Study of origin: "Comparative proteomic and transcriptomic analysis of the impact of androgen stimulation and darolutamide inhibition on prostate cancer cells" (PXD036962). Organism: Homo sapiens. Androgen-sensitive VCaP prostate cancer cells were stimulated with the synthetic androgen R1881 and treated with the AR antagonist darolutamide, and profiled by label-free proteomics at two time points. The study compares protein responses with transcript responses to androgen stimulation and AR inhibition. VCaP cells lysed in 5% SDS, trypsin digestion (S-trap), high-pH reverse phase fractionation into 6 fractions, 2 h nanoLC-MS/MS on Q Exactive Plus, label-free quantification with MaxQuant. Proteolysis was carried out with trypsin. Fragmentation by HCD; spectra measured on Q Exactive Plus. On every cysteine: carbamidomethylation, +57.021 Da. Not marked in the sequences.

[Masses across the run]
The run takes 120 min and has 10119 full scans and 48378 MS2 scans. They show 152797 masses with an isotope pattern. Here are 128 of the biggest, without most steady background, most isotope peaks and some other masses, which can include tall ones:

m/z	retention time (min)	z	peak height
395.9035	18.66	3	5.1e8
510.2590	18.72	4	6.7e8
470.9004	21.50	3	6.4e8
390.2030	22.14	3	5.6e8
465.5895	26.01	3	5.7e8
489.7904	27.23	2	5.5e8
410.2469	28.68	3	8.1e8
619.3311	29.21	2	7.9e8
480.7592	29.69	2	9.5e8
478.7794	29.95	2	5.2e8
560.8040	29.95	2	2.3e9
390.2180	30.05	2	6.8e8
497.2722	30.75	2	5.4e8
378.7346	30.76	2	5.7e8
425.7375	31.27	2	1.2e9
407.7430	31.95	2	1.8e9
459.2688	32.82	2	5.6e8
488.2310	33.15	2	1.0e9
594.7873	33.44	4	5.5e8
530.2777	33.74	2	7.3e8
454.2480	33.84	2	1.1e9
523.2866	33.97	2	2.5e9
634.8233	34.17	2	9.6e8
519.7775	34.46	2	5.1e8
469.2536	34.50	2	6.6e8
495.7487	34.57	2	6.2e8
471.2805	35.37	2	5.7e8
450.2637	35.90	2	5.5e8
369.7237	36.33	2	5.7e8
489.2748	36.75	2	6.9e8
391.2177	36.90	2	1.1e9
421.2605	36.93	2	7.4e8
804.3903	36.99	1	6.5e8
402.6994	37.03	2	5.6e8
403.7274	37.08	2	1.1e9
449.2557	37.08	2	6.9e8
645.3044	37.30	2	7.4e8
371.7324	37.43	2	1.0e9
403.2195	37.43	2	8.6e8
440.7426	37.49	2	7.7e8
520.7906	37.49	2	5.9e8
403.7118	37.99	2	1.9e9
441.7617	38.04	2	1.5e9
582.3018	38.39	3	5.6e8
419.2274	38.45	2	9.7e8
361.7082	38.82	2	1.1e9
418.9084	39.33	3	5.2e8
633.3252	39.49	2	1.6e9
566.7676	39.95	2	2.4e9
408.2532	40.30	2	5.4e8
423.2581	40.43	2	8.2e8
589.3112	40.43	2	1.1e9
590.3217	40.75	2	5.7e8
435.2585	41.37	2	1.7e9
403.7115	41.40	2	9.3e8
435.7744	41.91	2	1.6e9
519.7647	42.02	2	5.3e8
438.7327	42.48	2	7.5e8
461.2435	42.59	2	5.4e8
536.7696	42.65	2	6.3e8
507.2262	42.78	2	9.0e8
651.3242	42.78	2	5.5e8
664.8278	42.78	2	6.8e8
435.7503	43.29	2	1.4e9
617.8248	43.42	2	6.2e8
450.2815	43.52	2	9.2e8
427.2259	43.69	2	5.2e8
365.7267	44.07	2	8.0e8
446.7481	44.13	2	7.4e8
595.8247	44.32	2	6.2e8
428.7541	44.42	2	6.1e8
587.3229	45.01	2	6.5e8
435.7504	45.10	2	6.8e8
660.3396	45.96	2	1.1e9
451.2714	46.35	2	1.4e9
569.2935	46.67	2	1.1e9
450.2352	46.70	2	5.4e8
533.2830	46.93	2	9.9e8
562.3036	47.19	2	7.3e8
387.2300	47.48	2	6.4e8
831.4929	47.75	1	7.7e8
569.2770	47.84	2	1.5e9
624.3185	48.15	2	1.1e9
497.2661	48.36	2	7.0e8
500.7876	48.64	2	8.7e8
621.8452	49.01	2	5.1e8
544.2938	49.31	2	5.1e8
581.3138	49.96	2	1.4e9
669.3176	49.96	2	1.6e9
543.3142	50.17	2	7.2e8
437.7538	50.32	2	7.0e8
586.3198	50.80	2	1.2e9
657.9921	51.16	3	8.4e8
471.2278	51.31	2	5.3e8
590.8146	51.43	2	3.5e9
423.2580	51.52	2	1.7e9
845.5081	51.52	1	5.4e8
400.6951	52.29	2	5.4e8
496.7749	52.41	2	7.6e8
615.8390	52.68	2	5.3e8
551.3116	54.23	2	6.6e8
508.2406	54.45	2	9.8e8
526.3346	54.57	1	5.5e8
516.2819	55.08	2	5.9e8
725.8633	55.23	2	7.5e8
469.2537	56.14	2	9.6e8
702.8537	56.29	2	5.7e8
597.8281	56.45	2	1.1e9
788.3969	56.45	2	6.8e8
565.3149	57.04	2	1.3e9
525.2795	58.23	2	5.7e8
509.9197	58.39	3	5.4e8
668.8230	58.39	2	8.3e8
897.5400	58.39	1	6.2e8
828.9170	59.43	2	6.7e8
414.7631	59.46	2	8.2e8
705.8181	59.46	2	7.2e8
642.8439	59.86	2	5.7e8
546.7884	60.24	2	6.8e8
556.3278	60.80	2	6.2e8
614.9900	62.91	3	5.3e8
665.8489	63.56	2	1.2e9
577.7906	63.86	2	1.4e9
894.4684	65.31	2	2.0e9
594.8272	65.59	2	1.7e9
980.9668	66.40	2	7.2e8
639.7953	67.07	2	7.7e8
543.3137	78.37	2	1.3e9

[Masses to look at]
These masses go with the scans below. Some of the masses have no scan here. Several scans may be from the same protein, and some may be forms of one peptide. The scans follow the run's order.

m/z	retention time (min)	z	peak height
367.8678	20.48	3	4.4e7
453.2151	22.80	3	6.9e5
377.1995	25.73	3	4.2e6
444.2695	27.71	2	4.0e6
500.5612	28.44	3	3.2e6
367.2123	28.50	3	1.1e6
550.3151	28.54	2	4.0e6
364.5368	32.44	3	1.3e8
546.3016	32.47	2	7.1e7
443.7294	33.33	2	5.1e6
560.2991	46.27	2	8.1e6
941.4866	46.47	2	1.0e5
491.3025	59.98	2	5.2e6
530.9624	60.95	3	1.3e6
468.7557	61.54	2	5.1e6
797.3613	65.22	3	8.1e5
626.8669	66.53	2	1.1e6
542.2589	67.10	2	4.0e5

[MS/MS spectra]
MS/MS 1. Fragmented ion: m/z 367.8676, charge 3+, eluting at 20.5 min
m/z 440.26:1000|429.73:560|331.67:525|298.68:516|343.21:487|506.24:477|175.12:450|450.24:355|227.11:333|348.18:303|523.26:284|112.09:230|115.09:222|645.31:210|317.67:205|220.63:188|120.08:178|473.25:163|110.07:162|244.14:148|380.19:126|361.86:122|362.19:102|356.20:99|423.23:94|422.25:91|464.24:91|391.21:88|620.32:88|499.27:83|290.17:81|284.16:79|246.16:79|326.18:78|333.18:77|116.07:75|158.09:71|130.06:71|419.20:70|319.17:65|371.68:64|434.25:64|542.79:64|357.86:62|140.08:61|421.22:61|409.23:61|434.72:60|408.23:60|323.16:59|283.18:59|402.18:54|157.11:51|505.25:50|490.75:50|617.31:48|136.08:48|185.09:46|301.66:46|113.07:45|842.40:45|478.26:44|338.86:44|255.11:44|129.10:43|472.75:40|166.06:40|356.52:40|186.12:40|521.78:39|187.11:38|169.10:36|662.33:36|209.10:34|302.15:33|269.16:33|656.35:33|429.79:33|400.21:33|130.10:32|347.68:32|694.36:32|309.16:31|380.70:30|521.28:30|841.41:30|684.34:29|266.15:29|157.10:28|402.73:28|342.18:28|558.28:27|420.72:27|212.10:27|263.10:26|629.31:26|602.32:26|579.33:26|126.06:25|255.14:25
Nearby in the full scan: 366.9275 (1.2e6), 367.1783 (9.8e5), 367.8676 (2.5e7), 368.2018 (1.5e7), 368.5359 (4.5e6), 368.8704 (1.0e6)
Possible peptides:
* SRFDRPPAR (confidence 0.99)
Explained peaks: 440.26 -> y(4), 429.73 -> y(7)^2+, 331.67 -> b(5)^2+, 298.68 -> y(5)^2+, 343.21 -> y(3), 506.24 -> b(4), 175.12 -> y(1), 227.11 -> b(2)-17, 112.09 -> imm. R-17, 645.31 -> b(5)-17, 220.63 -> y(4)^2+, 120.08 -> imm. F, 244.14 -> b(2), 361.86 -> precursor-18^3+, 362.19 -> precursor-17^3+, 356.20 -> y(6)^2+, 423.23 -> y(4)-17, 422.25 -> y(4)-18, 464.24 -> b(8)^2+, 391.21 -> b(3), 499.27 -> y(8)-17^2+, 290.17 -> y(5)-17^2+, 246.16 -> y(2), 326.18 -> y(3)-17, 158.09 -> y(1)-17, 419.20 -> internal-RFD, 371.68 -> b(6)-17^2+, 421.22 -> y(7)-17^2+, 323.16 -> b(5)-17^2+, 157.11 -> y(1)-18, 338.86 -> y(8)^3+, 169.10 -> internal-PA, 662.33 -> b(5), 347.68 -> y(6)-17^2+, 694.36 -> y(6)-17, 266.15 -> internal-PPA, 420.72 -> y(7)-18^2+, 263.10 -> internal-FD, 579.33 -> y(5)-17

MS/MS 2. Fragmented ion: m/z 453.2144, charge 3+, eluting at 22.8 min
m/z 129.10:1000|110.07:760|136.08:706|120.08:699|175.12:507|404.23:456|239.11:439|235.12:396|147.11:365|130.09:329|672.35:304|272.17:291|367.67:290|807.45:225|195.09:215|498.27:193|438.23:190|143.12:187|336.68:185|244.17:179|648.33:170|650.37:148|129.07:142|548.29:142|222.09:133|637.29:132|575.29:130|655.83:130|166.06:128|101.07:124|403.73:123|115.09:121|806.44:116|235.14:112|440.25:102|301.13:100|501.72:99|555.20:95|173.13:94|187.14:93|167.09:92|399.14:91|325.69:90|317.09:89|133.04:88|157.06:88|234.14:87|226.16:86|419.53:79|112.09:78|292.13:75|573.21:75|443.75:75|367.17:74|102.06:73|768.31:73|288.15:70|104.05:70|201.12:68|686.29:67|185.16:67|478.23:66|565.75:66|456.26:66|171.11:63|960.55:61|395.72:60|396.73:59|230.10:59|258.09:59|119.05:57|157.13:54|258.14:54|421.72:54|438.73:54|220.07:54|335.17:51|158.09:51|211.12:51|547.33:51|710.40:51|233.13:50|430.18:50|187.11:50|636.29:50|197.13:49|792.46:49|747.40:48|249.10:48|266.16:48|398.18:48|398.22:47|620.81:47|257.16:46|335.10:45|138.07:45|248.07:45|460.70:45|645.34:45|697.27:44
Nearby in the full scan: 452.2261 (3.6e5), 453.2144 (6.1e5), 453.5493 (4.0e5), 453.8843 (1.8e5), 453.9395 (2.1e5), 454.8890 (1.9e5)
Possible peptides:
* THCSSLPHYQK (confidence 0.99)
Explained peaks: 129.10 -> y(1)-18, 110.07 -> imm. H, 136.08 -> imm. Y, 239.11 -> b(2), 147.11 -> y(1), 130.09 -> y(1)-17, 672.35 -> y(5), 438.23 -> y(3), 336.68 -> y(5)^2+, 575.29 -> y(4), 101.07 -> imm. Q, 555.20 -> b(5)-18, 399.14 -> b(3), 317.09 -> internal-CSS-18, 133.04 -> imm. C(cam), 419.53 -> y(10)^3+, 573.21 -> b(5), 288.15 -> y(4)^2+, 686.29 -> b(6), 258.14 -> y(2)-17, 211.12 -> a(2), 257.16 -> y(2)-18, 335.10 -> internal-CSS, 460.70 -> b(8)^2+

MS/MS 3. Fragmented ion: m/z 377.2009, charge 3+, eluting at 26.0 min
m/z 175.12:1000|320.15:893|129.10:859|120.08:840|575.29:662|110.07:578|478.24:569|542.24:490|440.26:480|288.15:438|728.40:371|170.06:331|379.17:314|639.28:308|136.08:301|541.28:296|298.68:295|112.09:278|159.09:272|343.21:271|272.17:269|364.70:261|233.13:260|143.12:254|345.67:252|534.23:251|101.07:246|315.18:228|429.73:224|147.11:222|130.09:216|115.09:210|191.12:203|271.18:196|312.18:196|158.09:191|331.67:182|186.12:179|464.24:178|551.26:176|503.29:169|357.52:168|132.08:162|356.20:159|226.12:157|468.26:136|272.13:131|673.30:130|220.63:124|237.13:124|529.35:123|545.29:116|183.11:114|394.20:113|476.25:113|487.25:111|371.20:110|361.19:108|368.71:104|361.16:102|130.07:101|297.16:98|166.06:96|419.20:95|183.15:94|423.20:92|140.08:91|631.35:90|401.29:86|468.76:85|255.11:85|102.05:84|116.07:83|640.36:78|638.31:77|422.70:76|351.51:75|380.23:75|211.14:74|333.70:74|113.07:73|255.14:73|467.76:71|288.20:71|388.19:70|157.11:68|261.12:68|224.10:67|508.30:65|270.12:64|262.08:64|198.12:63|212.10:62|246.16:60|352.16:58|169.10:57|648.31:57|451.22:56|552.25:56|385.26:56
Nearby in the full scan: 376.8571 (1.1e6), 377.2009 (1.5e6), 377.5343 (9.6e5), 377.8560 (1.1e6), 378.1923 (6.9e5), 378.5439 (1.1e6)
Relative to scan 1, the neutral mass is about 28.00 Da heavier. Shared peaks include that scan's y(1), y(2), y(3), y(4), y(4)^2+, y(5)^2+, y(6)^2+ and y(7)^2+. Moved by the same mass, divided by the ion's charge: scan 1's b(2) to 272.13, b(3) to 419.20, b(4) to 534.23, b(5)^2+ to 345.67, b(8)^2+ to 478.24.
Possible peptides:
* (+27.99)-SRFDRPPAR (confidence 0.85)
Explained peaks: 175.12 -> y(1), 120.08 -> imm. F, 478.24 -> b(8)^2+, 440.26 -> y(4), 298.68 -> y(5)^2+, 112.09 -> imm. R-17, 343.21 -> y(3), 345.67 -> b(5)^2+, 534.23 -> b(4), 429.73 -> y(7)^2+, 158.09 -> y(1)-17, 356.20 -> y(6)^2+, 272.13 -> b(2), 673.30 -> b(5)-17, 220.63 -> y(4)^2+, 394.20 -> b(6)^2+, 371.20 -> precursor-18^3+, 419.20 -> b(3), 255.11 -> b(2)-17, 157.11 -> y(1)-18, 246.16 -> y(2)

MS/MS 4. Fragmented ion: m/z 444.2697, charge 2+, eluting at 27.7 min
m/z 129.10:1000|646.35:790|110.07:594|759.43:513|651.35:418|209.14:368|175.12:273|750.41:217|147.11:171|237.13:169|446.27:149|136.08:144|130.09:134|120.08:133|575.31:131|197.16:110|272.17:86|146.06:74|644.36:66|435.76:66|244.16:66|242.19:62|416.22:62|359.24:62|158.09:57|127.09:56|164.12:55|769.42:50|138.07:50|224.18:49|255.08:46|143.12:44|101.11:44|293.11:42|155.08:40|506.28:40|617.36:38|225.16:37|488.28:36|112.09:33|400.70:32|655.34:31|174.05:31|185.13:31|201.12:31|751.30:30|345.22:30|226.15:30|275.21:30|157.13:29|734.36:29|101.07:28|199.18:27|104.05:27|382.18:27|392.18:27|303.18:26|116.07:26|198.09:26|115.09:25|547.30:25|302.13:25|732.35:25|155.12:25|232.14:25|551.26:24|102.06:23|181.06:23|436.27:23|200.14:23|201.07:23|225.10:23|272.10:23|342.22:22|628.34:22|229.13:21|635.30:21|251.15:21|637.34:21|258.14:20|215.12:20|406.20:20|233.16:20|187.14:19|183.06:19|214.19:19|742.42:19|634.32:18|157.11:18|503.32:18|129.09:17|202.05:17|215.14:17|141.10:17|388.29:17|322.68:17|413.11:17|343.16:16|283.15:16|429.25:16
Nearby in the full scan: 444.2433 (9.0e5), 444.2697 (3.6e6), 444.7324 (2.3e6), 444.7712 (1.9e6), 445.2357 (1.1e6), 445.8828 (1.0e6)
Possible peptides:
* KLAETLGR (confidence 0.99)
Explained peaks: 646.35 -> y(6), 759.43 -> y(7), 175.12 -> y(1), 446.27 -> y(4), 575.31 -> y(5), 435.76 -> precursor-17^2+, 242.19 -> b(2), 158.09 -> y(1)-17, 224.18 -> b(2)-18, 101.11 -> a(1), 225.16 -> b(2)-17, 112.09 -> imm. R-17, 345.22 -> y(3), 302.13 -> internal-AET, 232.14 -> y(2), 102.06 -> imm. E, 628.34 -> y(6)-18, 215.12 -> y(2)-17, 214.19 -> a(2), 157.11 -> y(1)-18, 429.25 -> y(4)-17
Probably co-isolated: HVYEIAR [z=2] - 237.13 -> b(2), 359.24 -> y(3), 488.28 -> y(4), 651.35 -> y(5), 750.41 -> y(6)

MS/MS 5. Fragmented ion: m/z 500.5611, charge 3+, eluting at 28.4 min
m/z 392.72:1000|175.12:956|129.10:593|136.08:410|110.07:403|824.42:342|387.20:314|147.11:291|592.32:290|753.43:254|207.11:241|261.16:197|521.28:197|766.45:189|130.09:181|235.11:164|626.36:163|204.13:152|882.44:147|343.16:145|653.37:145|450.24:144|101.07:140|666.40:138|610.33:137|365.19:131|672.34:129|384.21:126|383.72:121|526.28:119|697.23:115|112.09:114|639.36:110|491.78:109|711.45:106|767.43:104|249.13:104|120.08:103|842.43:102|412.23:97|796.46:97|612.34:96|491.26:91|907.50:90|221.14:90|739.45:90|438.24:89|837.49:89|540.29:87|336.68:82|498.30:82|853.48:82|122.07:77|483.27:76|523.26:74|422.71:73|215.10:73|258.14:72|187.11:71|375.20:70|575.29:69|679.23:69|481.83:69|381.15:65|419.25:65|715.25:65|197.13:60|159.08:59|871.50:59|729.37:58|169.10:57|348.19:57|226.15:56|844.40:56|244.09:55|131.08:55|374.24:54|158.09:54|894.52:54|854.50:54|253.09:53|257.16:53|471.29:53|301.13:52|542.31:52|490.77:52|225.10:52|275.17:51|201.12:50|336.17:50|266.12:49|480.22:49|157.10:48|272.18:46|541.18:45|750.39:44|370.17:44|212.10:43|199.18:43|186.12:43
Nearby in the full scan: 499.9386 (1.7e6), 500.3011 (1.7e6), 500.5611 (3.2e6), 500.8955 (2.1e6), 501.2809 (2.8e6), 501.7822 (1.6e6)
Against scan 2, this peptide measures about 142.04 Da heavier. The peaks in common include scan 2's y(1), y(3), y(4), y(5) and y(5)^2+. Moved by the same mass: scan 2's b(2) to 381.15 (b(3) here), b(3) to 541.18 (b(4) here), b(5) to 715.25 (b(6) here).
Possible peptides:
* (+27.99)-NTHCSSLPHYQK (confidence 0.70)
Explained peaks: 129.10 -> y(1)-18, 136.08 -> imm. Y, 110.07 -> imm. H, 147.11 -> y(1), 130.09 -> y(1)-17, 101.07 -> imm. Q, 672.34 -> y(5), 697.23 -> b(6)-18, 438.24 -> y(3), 336.68 -> y(5)^2+, 258.14 -> y(2)-17, 575.29 -> y(4), 381.15 -> b(3), 715.25 -> b(6), 244.09 -> b(2), 257.16 -> y(2)-18, 275.17 -> y(2), 541.18 -> b(4)

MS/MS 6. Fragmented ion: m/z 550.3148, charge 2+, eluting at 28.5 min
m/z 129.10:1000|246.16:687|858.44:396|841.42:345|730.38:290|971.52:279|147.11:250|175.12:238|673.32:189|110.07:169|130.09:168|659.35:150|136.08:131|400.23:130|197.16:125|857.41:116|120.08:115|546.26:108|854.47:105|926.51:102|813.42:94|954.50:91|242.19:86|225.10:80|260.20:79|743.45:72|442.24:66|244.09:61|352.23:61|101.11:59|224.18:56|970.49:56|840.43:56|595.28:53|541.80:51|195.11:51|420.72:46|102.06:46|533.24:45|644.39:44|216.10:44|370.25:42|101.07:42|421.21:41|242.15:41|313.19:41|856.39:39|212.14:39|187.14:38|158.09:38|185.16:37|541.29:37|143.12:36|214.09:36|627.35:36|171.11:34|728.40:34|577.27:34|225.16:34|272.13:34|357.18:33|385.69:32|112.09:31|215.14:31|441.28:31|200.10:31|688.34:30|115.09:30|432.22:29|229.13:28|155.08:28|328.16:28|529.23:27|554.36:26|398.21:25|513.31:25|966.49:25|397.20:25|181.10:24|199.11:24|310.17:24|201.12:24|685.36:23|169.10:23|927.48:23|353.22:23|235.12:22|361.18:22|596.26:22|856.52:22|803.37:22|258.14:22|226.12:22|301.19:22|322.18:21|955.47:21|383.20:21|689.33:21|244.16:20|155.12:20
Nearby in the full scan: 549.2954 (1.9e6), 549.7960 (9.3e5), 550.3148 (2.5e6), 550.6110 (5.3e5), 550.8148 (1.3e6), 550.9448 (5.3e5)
Possible peptides:
* KLQALNADAR (confidence 0.99)
Explained peaks: 246.16 -> y(2), 858.44 -> y(8), 841.42 -> y(8)-17, 730.38 -> y(7), 971.52 -> y(9), 175.12 -> y(1), 659.35 -> y(6), 546.26 -> y(5), 854.47 -> b(8), 954.50 -> y(9)-17, 242.19 -> b(2), 352.23 -> b(3)-18, 101.11 -> a(1), 224.18 -> b(2)-18, 840.43 -> y(8)-18, 541.80 -> precursor-17^2+, 420.72 -> y(8)-18^2+, 370.25 -> b(3), 101.07 -> imm. Q, 421.21 -> y(8)-17^2+, 242.15 -> internal-LQ, 313.19 -> internal-LQA, 158.09 -> y(1)-17, 225.16 -> b(2)-17, 357.18 -> y(7)-17^2+, 112.09 -> imm. R-17, 441.28 -> b(4), 200.10 -> internal-QA, 432.22 -> y(4), 229.13 -> y(2)-17, 529.23 -> y(5)-17, 554.36 -> b(5), 353.22 -> b(3)-17, 361.18 -> y(3)

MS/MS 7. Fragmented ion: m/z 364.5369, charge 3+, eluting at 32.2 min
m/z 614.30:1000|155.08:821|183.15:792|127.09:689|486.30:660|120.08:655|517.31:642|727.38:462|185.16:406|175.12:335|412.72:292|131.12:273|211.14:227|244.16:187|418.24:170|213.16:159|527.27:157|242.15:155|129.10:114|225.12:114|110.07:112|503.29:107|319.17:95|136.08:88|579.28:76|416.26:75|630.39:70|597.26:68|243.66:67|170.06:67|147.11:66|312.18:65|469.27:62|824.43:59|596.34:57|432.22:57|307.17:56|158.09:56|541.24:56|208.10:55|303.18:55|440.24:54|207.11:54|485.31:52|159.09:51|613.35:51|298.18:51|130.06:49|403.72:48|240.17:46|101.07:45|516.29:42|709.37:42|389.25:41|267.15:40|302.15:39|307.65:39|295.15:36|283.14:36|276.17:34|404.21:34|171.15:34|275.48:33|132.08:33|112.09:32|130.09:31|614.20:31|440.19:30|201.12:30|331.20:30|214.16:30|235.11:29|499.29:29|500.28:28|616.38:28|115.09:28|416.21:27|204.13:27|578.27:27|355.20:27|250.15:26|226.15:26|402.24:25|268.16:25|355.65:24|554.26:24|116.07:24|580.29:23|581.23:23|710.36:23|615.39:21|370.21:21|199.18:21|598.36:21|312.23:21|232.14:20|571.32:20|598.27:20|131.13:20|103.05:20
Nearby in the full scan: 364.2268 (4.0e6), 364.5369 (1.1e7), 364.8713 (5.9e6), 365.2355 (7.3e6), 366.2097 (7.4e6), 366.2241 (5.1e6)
Possible peptides:
* GPLPLSSQHR (confidence 0.99)
Explained peaks: 614.30 -> y(5), 155.08 -> b(2), 127.09 -> a(2), 727.38 -> y(6), 175.12 -> y(1), 412.72 -> y(7)^2+, 527.27 -> y(4), 110.07 -> imm. H, 312.18 -> y(2), 469.27 -> y(8)^2+, 824.43 -> y(7), 158.09 -> y(1)-17, 440.24 -> y(3), 298.18 -> internal-PLS, 403.72 -> y(7)-18^2+, 240.17 -> a(3), 101.07 -> imm. Q, 709.37 -> y(6)-18, 307.65 -> y(5)^2+, 295.15 -> y(2)-17, 275.48 -> y(7)^3+, 112.09 -> imm. R-17, 440.19 -> internal-SSQH, 416.21 -> internal-LSSQ, 250.15 -> b(3)-18, 268.16 -> b(3), 710.36 -> y(6)-17

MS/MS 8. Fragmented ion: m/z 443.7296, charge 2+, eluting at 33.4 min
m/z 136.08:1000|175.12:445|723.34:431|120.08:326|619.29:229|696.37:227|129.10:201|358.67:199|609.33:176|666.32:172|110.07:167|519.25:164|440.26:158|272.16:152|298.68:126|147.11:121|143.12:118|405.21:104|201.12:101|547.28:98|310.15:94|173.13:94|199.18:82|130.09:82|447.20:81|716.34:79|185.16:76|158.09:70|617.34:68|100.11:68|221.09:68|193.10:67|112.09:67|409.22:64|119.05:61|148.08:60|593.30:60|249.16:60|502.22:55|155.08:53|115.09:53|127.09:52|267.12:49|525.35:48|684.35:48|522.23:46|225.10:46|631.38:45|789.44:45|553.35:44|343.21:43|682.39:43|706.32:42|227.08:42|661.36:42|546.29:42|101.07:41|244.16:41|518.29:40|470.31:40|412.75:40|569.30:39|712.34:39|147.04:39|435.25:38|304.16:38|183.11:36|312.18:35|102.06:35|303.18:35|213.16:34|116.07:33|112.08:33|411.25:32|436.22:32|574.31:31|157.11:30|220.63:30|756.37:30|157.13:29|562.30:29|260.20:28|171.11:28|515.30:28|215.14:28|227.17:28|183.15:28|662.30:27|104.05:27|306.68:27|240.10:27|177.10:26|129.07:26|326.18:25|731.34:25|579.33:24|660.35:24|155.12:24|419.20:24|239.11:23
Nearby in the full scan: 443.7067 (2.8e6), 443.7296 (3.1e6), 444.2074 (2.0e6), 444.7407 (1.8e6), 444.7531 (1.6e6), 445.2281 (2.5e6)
Compared with scan 3, the neutral mass is about 243.14 Da lighter. Recurring here: scan 3's y(1), y(3), y(4), y(4)^2+ and y(5)^2+.
Possible peptides:
* (+27.99)-FDRPPAR (confidence 0.60)
* GLPPSMER (confidence 0.10)
Explained peaks (first sequence): 175.12 -> y(1), 120.08 -> imm. F, 440.26 -> y(4), 298.68 -> y(5)^2+, 447.20 -> b(3), 158.09 -> y(1)-17, 112.09 -> imm. R-17, 148.08 -> a(1), 684.35 -> a(6), 343.21 -> y(3), 712.34 -> b(6), 157.11 -> y(1)-18, 220.63 -> y(4)^2+, 326.18 -> y(3)-17, 579.33 -> y(5)-17, 419.20 -> a(3)

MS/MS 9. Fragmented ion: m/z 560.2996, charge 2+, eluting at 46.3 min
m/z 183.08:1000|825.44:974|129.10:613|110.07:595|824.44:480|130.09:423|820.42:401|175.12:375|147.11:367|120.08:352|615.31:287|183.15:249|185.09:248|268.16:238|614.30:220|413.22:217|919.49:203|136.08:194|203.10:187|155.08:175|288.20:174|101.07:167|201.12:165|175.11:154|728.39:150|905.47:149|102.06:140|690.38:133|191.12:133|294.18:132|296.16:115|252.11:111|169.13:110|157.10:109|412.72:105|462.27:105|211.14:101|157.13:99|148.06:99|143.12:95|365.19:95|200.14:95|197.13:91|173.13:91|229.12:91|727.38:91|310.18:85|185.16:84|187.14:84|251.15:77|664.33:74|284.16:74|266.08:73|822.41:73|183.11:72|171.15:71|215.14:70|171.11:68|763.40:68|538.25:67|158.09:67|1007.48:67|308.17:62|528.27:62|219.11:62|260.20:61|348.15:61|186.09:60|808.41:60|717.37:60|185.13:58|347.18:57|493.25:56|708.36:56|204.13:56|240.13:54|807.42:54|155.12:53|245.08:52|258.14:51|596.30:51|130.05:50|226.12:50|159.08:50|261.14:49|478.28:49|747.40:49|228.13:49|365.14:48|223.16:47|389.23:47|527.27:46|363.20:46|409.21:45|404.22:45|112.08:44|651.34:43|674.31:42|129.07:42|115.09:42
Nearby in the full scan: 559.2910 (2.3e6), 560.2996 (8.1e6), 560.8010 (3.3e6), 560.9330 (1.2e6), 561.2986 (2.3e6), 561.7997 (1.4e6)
Compared with scan 7, the neutral mass is about 28.00 Da heavier. Shared peaks include scan 7's y(1), y(4), y(5), y(6), y(7) and y(7)^2+. Shifted by that mass: that scan's b(2) to 183.08, b(3) to 296.16.
Possible peptides:
* (+27.99)-GPLPLSSQHR (confidence 0.70)
Explained peaks: 183.08 -> b(2), 110.07 -> imm. H, 824.44 -> y(7), 175.12 -> y(1), 268.16 -> a(3), 614.30 -> y(5), 155.08 -> a(2), 101.07 -> imm. Q, 296.16 -> b(3), 412.72 -> y(7)^2+, 727.38 -> y(6), 158.09 -> y(1)-17, 808.41 -> b(8), 807.42 -> y(7)-17, 527.27 -> y(4)

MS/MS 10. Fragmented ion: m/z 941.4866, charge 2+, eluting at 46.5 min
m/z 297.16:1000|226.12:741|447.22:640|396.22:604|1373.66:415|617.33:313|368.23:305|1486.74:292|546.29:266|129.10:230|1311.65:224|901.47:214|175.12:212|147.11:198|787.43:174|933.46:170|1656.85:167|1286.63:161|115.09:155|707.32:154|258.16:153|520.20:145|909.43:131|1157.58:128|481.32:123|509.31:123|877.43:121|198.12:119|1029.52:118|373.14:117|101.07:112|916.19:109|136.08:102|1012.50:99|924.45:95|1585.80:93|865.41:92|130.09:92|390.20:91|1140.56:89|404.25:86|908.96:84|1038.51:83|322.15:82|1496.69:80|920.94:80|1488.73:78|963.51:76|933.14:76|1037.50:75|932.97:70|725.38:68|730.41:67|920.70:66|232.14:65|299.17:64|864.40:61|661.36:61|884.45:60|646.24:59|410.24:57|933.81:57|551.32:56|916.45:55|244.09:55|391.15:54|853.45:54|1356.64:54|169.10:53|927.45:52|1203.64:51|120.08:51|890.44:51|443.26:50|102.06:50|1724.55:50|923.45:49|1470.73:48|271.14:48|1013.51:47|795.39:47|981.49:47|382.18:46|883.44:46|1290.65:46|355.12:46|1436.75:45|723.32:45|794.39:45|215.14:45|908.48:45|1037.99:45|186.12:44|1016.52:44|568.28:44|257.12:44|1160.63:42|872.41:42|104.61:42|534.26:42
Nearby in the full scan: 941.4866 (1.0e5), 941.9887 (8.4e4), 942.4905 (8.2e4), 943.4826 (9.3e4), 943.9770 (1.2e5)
Possible peptides:
* PQAVLSEQQNGLAVGGGEK (confidence 0.99)
Explained peaks: 297.16 -> b(3), 226.12 -> b(2), 447.22 -> y(5), 396.22 -> b(4), 1373.66 -> y(14), 617.33 -> y(7), 368.23 -> a(4), 1486.74 -> y(15), 546.29 -> y(6), 129.10 -> y(1)-18, 901.47 -> y(10), 147.11 -> y(1), 787.43 -> y(9), 1656.85 -> y(17), 1286.63 -> y(13), 1157.58 -> y(12), 481.32 -> a(5), 509.31 -> b(5), 198.12 -> a(2), 1029.52 -> y(11), 101.07 -> imm. Q, 1012.50 -> y(11)-17, 1585.80 -> y(16), 130.09 -> y(1)-17, 390.20 -> y(4), 1140.56 -> y(12)-17, 932.97 -> precursor-17^2+, 725.38 -> b(7), 730.41 -> y(8), 299.17 -> internal-QAV, 884.45 -> y(10)-17, 244.09 -> internal-GGE, 853.45 -> b(8), 1356.64 -> y(14)-17, 102.06 -> imm. E, 271.14 -> internal-VGGG, 981.49 -> b(9), 257.12 -> internal-QQ

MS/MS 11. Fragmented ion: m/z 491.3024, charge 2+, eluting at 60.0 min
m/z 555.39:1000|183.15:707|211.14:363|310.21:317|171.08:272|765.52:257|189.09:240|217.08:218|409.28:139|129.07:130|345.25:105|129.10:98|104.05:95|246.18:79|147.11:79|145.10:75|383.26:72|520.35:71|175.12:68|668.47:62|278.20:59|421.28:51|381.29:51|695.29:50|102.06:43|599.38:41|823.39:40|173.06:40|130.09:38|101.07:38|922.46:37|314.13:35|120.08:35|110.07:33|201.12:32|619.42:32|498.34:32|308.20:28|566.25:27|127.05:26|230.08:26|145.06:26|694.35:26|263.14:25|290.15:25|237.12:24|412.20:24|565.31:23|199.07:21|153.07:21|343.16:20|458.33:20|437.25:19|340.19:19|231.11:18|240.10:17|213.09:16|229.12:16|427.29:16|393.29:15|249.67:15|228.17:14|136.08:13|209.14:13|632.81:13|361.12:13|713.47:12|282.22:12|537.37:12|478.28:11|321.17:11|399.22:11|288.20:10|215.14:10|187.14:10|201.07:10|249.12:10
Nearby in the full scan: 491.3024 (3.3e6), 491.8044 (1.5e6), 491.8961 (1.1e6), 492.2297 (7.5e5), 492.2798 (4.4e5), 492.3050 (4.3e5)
Possible peptides:
* TDPIPIVVK (confidence 0.99)
Explained peaks: 555.39 -> y(5), 310.21 -> internal-PIV, 765.52 -> y(7), 189.09 -> a(2), 217.08 -> b(2), 409.28 -> internal-PIVV, 345.25 -> y(3), 129.10 -> y(1)-18, 246.18 -> y(2), 147.11 -> y(1), 383.26 -> y(7)^2+, 520.35 -> internal-PIPIV, 668.47 -> y(6), 278.20 -> y(5)^2+, 421.28 -> internal-PIPI, 130.09 -> y(1)-17, 314.13 -> b(3), 619.42 -> internal-PIPIVV, 308.20 -> internal-PIP, 199.07 -> b(2)-18, 458.33 -> y(4), 228.17 -> y(2)-18

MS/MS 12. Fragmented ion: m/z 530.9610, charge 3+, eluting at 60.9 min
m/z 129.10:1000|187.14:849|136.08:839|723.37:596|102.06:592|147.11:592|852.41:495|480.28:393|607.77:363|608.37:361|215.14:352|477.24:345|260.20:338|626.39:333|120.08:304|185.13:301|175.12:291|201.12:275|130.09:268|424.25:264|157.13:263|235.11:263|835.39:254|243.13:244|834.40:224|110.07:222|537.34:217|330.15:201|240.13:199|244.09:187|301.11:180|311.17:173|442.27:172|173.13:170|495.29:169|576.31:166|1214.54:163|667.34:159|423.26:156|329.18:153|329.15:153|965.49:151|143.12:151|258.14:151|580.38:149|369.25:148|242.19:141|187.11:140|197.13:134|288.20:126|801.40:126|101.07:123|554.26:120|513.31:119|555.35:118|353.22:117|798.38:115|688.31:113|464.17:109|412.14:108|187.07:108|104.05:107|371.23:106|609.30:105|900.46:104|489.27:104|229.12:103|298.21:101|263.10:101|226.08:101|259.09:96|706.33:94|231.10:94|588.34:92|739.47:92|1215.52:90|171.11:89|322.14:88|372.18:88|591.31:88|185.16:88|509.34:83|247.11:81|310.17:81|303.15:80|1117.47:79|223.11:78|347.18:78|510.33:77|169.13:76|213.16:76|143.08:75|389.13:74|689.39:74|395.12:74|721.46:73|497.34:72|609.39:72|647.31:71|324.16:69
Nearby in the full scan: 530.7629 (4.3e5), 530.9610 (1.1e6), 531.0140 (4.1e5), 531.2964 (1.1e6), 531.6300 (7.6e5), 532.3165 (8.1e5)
Possible peptides:
* EKLALALENEGYIK (confidence 0.99)
Explained peaks: 129.10 -> y(1)-18, 136.08 -> imm. Y, 723.37 -> y(6), 102.06 -> a(1), 147.11 -> y(1), 852.41 -> y(7), 480.28 -> y(4), 608.37 -> b(6)-18, 260.20 -> y(2), 626.39 -> b(6), 130.09 -> y(1)-17, 424.25 -> b(4)-18, 835.39 -> y(7)-17, 834.40 -> y(7)-18, 537.34 -> b(5)-18, 240.13 -> b(2)-18, 301.11 -> internal-NEG, 442.27 -> b(4), 576.31 -> b(11)-17^2+, 423.26 -> y(3), 965.49 -> y(8), 258.14 -> b(2), 369.25 -> internal-LALA, 242.19 -> y(2)-18, 555.35 -> b(5), 353.22 -> b(3)-18, 464.17 -> internal-NEGY, 371.23 -> b(3), 298.21 -> internal-LAL, 706.33 -> y(6)-17, 739.47 -> b(7), 591.31 -> y(5)-18, 721.46 -> b(7)-18

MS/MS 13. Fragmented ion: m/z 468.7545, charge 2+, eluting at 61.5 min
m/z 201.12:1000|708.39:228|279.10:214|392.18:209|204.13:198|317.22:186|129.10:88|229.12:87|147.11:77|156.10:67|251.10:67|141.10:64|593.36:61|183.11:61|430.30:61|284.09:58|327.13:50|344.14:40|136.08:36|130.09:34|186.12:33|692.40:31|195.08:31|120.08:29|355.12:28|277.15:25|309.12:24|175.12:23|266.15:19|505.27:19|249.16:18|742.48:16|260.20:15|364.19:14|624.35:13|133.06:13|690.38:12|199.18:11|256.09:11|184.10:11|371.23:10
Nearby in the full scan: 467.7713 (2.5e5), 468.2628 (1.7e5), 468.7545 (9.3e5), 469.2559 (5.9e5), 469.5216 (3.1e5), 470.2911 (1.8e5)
Possible peptides:
* DIDYLIGK (confidence 0.99)
Explained peaks: 201.12 -> a(2), 708.39 -> y(6), 279.10 -> internal-DY, 392.18 -> internal-IDY, 204.13 -> y(2), 317.22 -> y(3), 129.10 -> y(1)-18, 229.12 -> b(2), 147.11 -> y(1), 251.10 -> internal-DY-28, 593.36 -> y(5), 430.30 -> y(4), 344.14 -> b(3), 136.08 -> imm. Y, 130.09 -> y(1)-17, 186.12 -> y(2)-18, 277.15 -> internal-YL, 505.27 -> internal-IDYL, 249.16 -> internal-YL-28, 690.38 -> y(6)-18

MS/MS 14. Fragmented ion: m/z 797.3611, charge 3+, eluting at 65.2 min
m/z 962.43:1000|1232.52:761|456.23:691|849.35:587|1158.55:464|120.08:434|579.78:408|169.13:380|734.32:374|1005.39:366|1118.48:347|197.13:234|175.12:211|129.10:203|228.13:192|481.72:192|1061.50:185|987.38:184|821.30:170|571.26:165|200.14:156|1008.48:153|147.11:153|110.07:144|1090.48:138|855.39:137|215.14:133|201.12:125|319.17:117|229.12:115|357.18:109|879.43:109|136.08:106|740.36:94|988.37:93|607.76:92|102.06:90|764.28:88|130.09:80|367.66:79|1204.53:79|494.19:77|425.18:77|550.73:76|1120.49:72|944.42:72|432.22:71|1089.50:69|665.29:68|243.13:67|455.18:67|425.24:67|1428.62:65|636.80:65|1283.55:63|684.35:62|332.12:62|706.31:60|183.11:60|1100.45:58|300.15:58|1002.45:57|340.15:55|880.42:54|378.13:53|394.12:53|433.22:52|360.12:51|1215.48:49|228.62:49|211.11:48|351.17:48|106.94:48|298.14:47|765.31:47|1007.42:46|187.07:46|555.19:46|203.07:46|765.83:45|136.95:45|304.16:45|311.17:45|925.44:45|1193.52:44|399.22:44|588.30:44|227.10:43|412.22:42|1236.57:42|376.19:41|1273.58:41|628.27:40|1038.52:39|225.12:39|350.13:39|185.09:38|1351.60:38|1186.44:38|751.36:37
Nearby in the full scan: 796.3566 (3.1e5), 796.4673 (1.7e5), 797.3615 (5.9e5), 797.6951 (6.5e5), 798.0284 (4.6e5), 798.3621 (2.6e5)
Possible peptides: unidentified

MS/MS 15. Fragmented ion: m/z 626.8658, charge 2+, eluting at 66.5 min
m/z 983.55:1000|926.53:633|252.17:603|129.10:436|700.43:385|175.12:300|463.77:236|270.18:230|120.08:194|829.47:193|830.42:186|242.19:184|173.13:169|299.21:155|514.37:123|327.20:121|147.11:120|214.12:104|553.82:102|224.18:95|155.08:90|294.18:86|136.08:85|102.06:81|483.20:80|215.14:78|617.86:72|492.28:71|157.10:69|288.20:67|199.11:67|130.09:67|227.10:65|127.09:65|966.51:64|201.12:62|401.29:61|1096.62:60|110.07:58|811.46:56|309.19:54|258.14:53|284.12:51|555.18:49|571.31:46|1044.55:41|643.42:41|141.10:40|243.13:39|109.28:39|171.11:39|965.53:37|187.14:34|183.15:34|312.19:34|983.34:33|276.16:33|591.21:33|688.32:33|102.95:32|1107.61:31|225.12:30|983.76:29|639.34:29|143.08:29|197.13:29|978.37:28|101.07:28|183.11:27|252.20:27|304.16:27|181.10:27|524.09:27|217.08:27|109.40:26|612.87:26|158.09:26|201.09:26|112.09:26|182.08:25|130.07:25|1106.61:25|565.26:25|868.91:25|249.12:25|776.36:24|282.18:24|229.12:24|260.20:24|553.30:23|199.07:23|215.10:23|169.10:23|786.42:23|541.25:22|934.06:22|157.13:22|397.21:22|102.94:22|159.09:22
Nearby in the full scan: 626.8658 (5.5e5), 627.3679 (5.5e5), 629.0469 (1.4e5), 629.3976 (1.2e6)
Possible peptides:
* K(+27.99)LGPEGELLIR (confidence 0.55)
* (+27.99)-KLGPEGELLIR (confidence 0.35)
Explained peaks (first sequence): 983.55 -> y(9), 926.53 -> y(8), 252.17 -> b(2)-18, 129.10 -> a(1), 700.43 -> y(6), 175.12 -> y(1), 463.77 -> y(8)^2+, 270.18 -> b(2), 829.47 -> y(7), 242.19 -> a(2), 299.21 -> a(3), 514.37 -> y(4), 327.20 -> b(3), 155.08 -> internal-GP, 102.06 -> imm. E, 215.14 -> internal-EL-28, 617.86 -> precursor-18^2+, 492.28 -> y(9)^2+, 288.20 -> y(2), 199.11 -> internal-PE-28, 227.10 -> internal-PE, 127.09 -> internal-GP-28, 401.29 -> y(3), 1096.62 -> y(10), 811.46 -> y(7)-18, 309.19 -> b(3)-18, 284.12 -> internal-GPE, 643.42 -> y(5), 243.13 -> internal-EL, 171.11 -> internal-LG, 965.53 -> b(9), 225.12 -> internal-EL-18, 639.34 -> internal-PEGELL, 158.09 -> y(1)-17, 112.09 -> imm. R-17, 553.30 -> b(5), 397.21 -> internal-LGPE

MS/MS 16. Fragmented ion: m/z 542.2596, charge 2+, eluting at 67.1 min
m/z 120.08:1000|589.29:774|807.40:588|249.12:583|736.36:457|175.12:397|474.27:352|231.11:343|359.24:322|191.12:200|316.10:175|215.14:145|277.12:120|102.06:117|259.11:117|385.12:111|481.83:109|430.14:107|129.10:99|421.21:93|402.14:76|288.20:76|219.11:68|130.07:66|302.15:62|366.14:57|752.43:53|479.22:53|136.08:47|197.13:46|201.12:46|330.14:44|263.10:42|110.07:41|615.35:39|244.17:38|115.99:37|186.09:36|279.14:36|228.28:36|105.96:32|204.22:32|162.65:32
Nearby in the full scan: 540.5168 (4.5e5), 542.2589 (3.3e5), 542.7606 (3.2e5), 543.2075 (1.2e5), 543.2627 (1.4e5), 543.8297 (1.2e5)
Possible peptides:
* EFAFDDALR (confidence 0.99)
Explained peaks: 120.08 -> imm. F, 589.29 -> y(5), 807.40 -> y(7), 249.12 -> a(2), 736.36 -> y(6), 175.12 -> y(1), 474.27 -> y(4), 359.24 -> y(3), 191.12 -> internal-FA-28, 277.12 -> b(2), 102.06 -> a(1), 259.11 -> b(2)-18, 288.20 -> y(2), 219.11 -> internal-FA, 330.14 -> b(3)-18, 263.10 -> internal-FD

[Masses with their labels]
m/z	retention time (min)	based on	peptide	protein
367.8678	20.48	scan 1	SRFDRPPAR	SRSF7
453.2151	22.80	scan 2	THCSSLPHYQK	MATR3
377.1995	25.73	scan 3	(+27.99)-SRFDRPPAR	SRSF7
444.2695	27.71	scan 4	KLAETLGR	LIMS1
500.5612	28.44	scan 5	(+27.99)-NTHCSSLPHYQK (uncertain)	MATR3, if the peptide is right
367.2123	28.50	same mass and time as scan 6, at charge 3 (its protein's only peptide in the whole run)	KLQALNADAR	URGCP (or a close relative) (rests on one peptide)
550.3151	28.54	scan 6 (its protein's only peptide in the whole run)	KLQALNADAR	URGCP (or a close relative) (rests on one peptide)
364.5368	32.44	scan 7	GPLPLSSQHR	MATR3
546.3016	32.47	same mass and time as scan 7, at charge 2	GPLPLSSQHR	MATR3
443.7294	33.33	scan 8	(+27.99)-FDRPPAR (uncertain)	SRSF7, if the peptide is right
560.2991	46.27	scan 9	(+27.99)-GPLPLSSQHR (uncertain)	MATR3, if the peptide is right
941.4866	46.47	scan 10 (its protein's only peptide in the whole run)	PQAVLSEQQNGLAVGGGEK	SLC38A10 (rests on one peptide)
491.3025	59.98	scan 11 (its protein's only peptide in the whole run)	TDPIPIVVK	GPATCH8 (rests on one peptide)
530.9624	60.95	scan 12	EKLALALENEGYIK	PPP4R3A (or a close relative)
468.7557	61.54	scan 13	DIDYLIGK	TRIM36
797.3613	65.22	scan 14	not assigned	-
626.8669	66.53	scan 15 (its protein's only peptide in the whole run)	K(+27.99)LGPEGELLIR (site uncertain)	SLC1A5 (rests on one peptide)
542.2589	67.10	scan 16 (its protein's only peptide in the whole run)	EFAFDDALR	TBC1D25 (rests on one peptide)

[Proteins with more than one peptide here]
- Scans 2 and 7: 2 peptides of Matrin-3 (MATR3, P43243). These scans cover residues 93-102 and 819-829 of its 847 residues. Scans 5 and 9 may belong here too.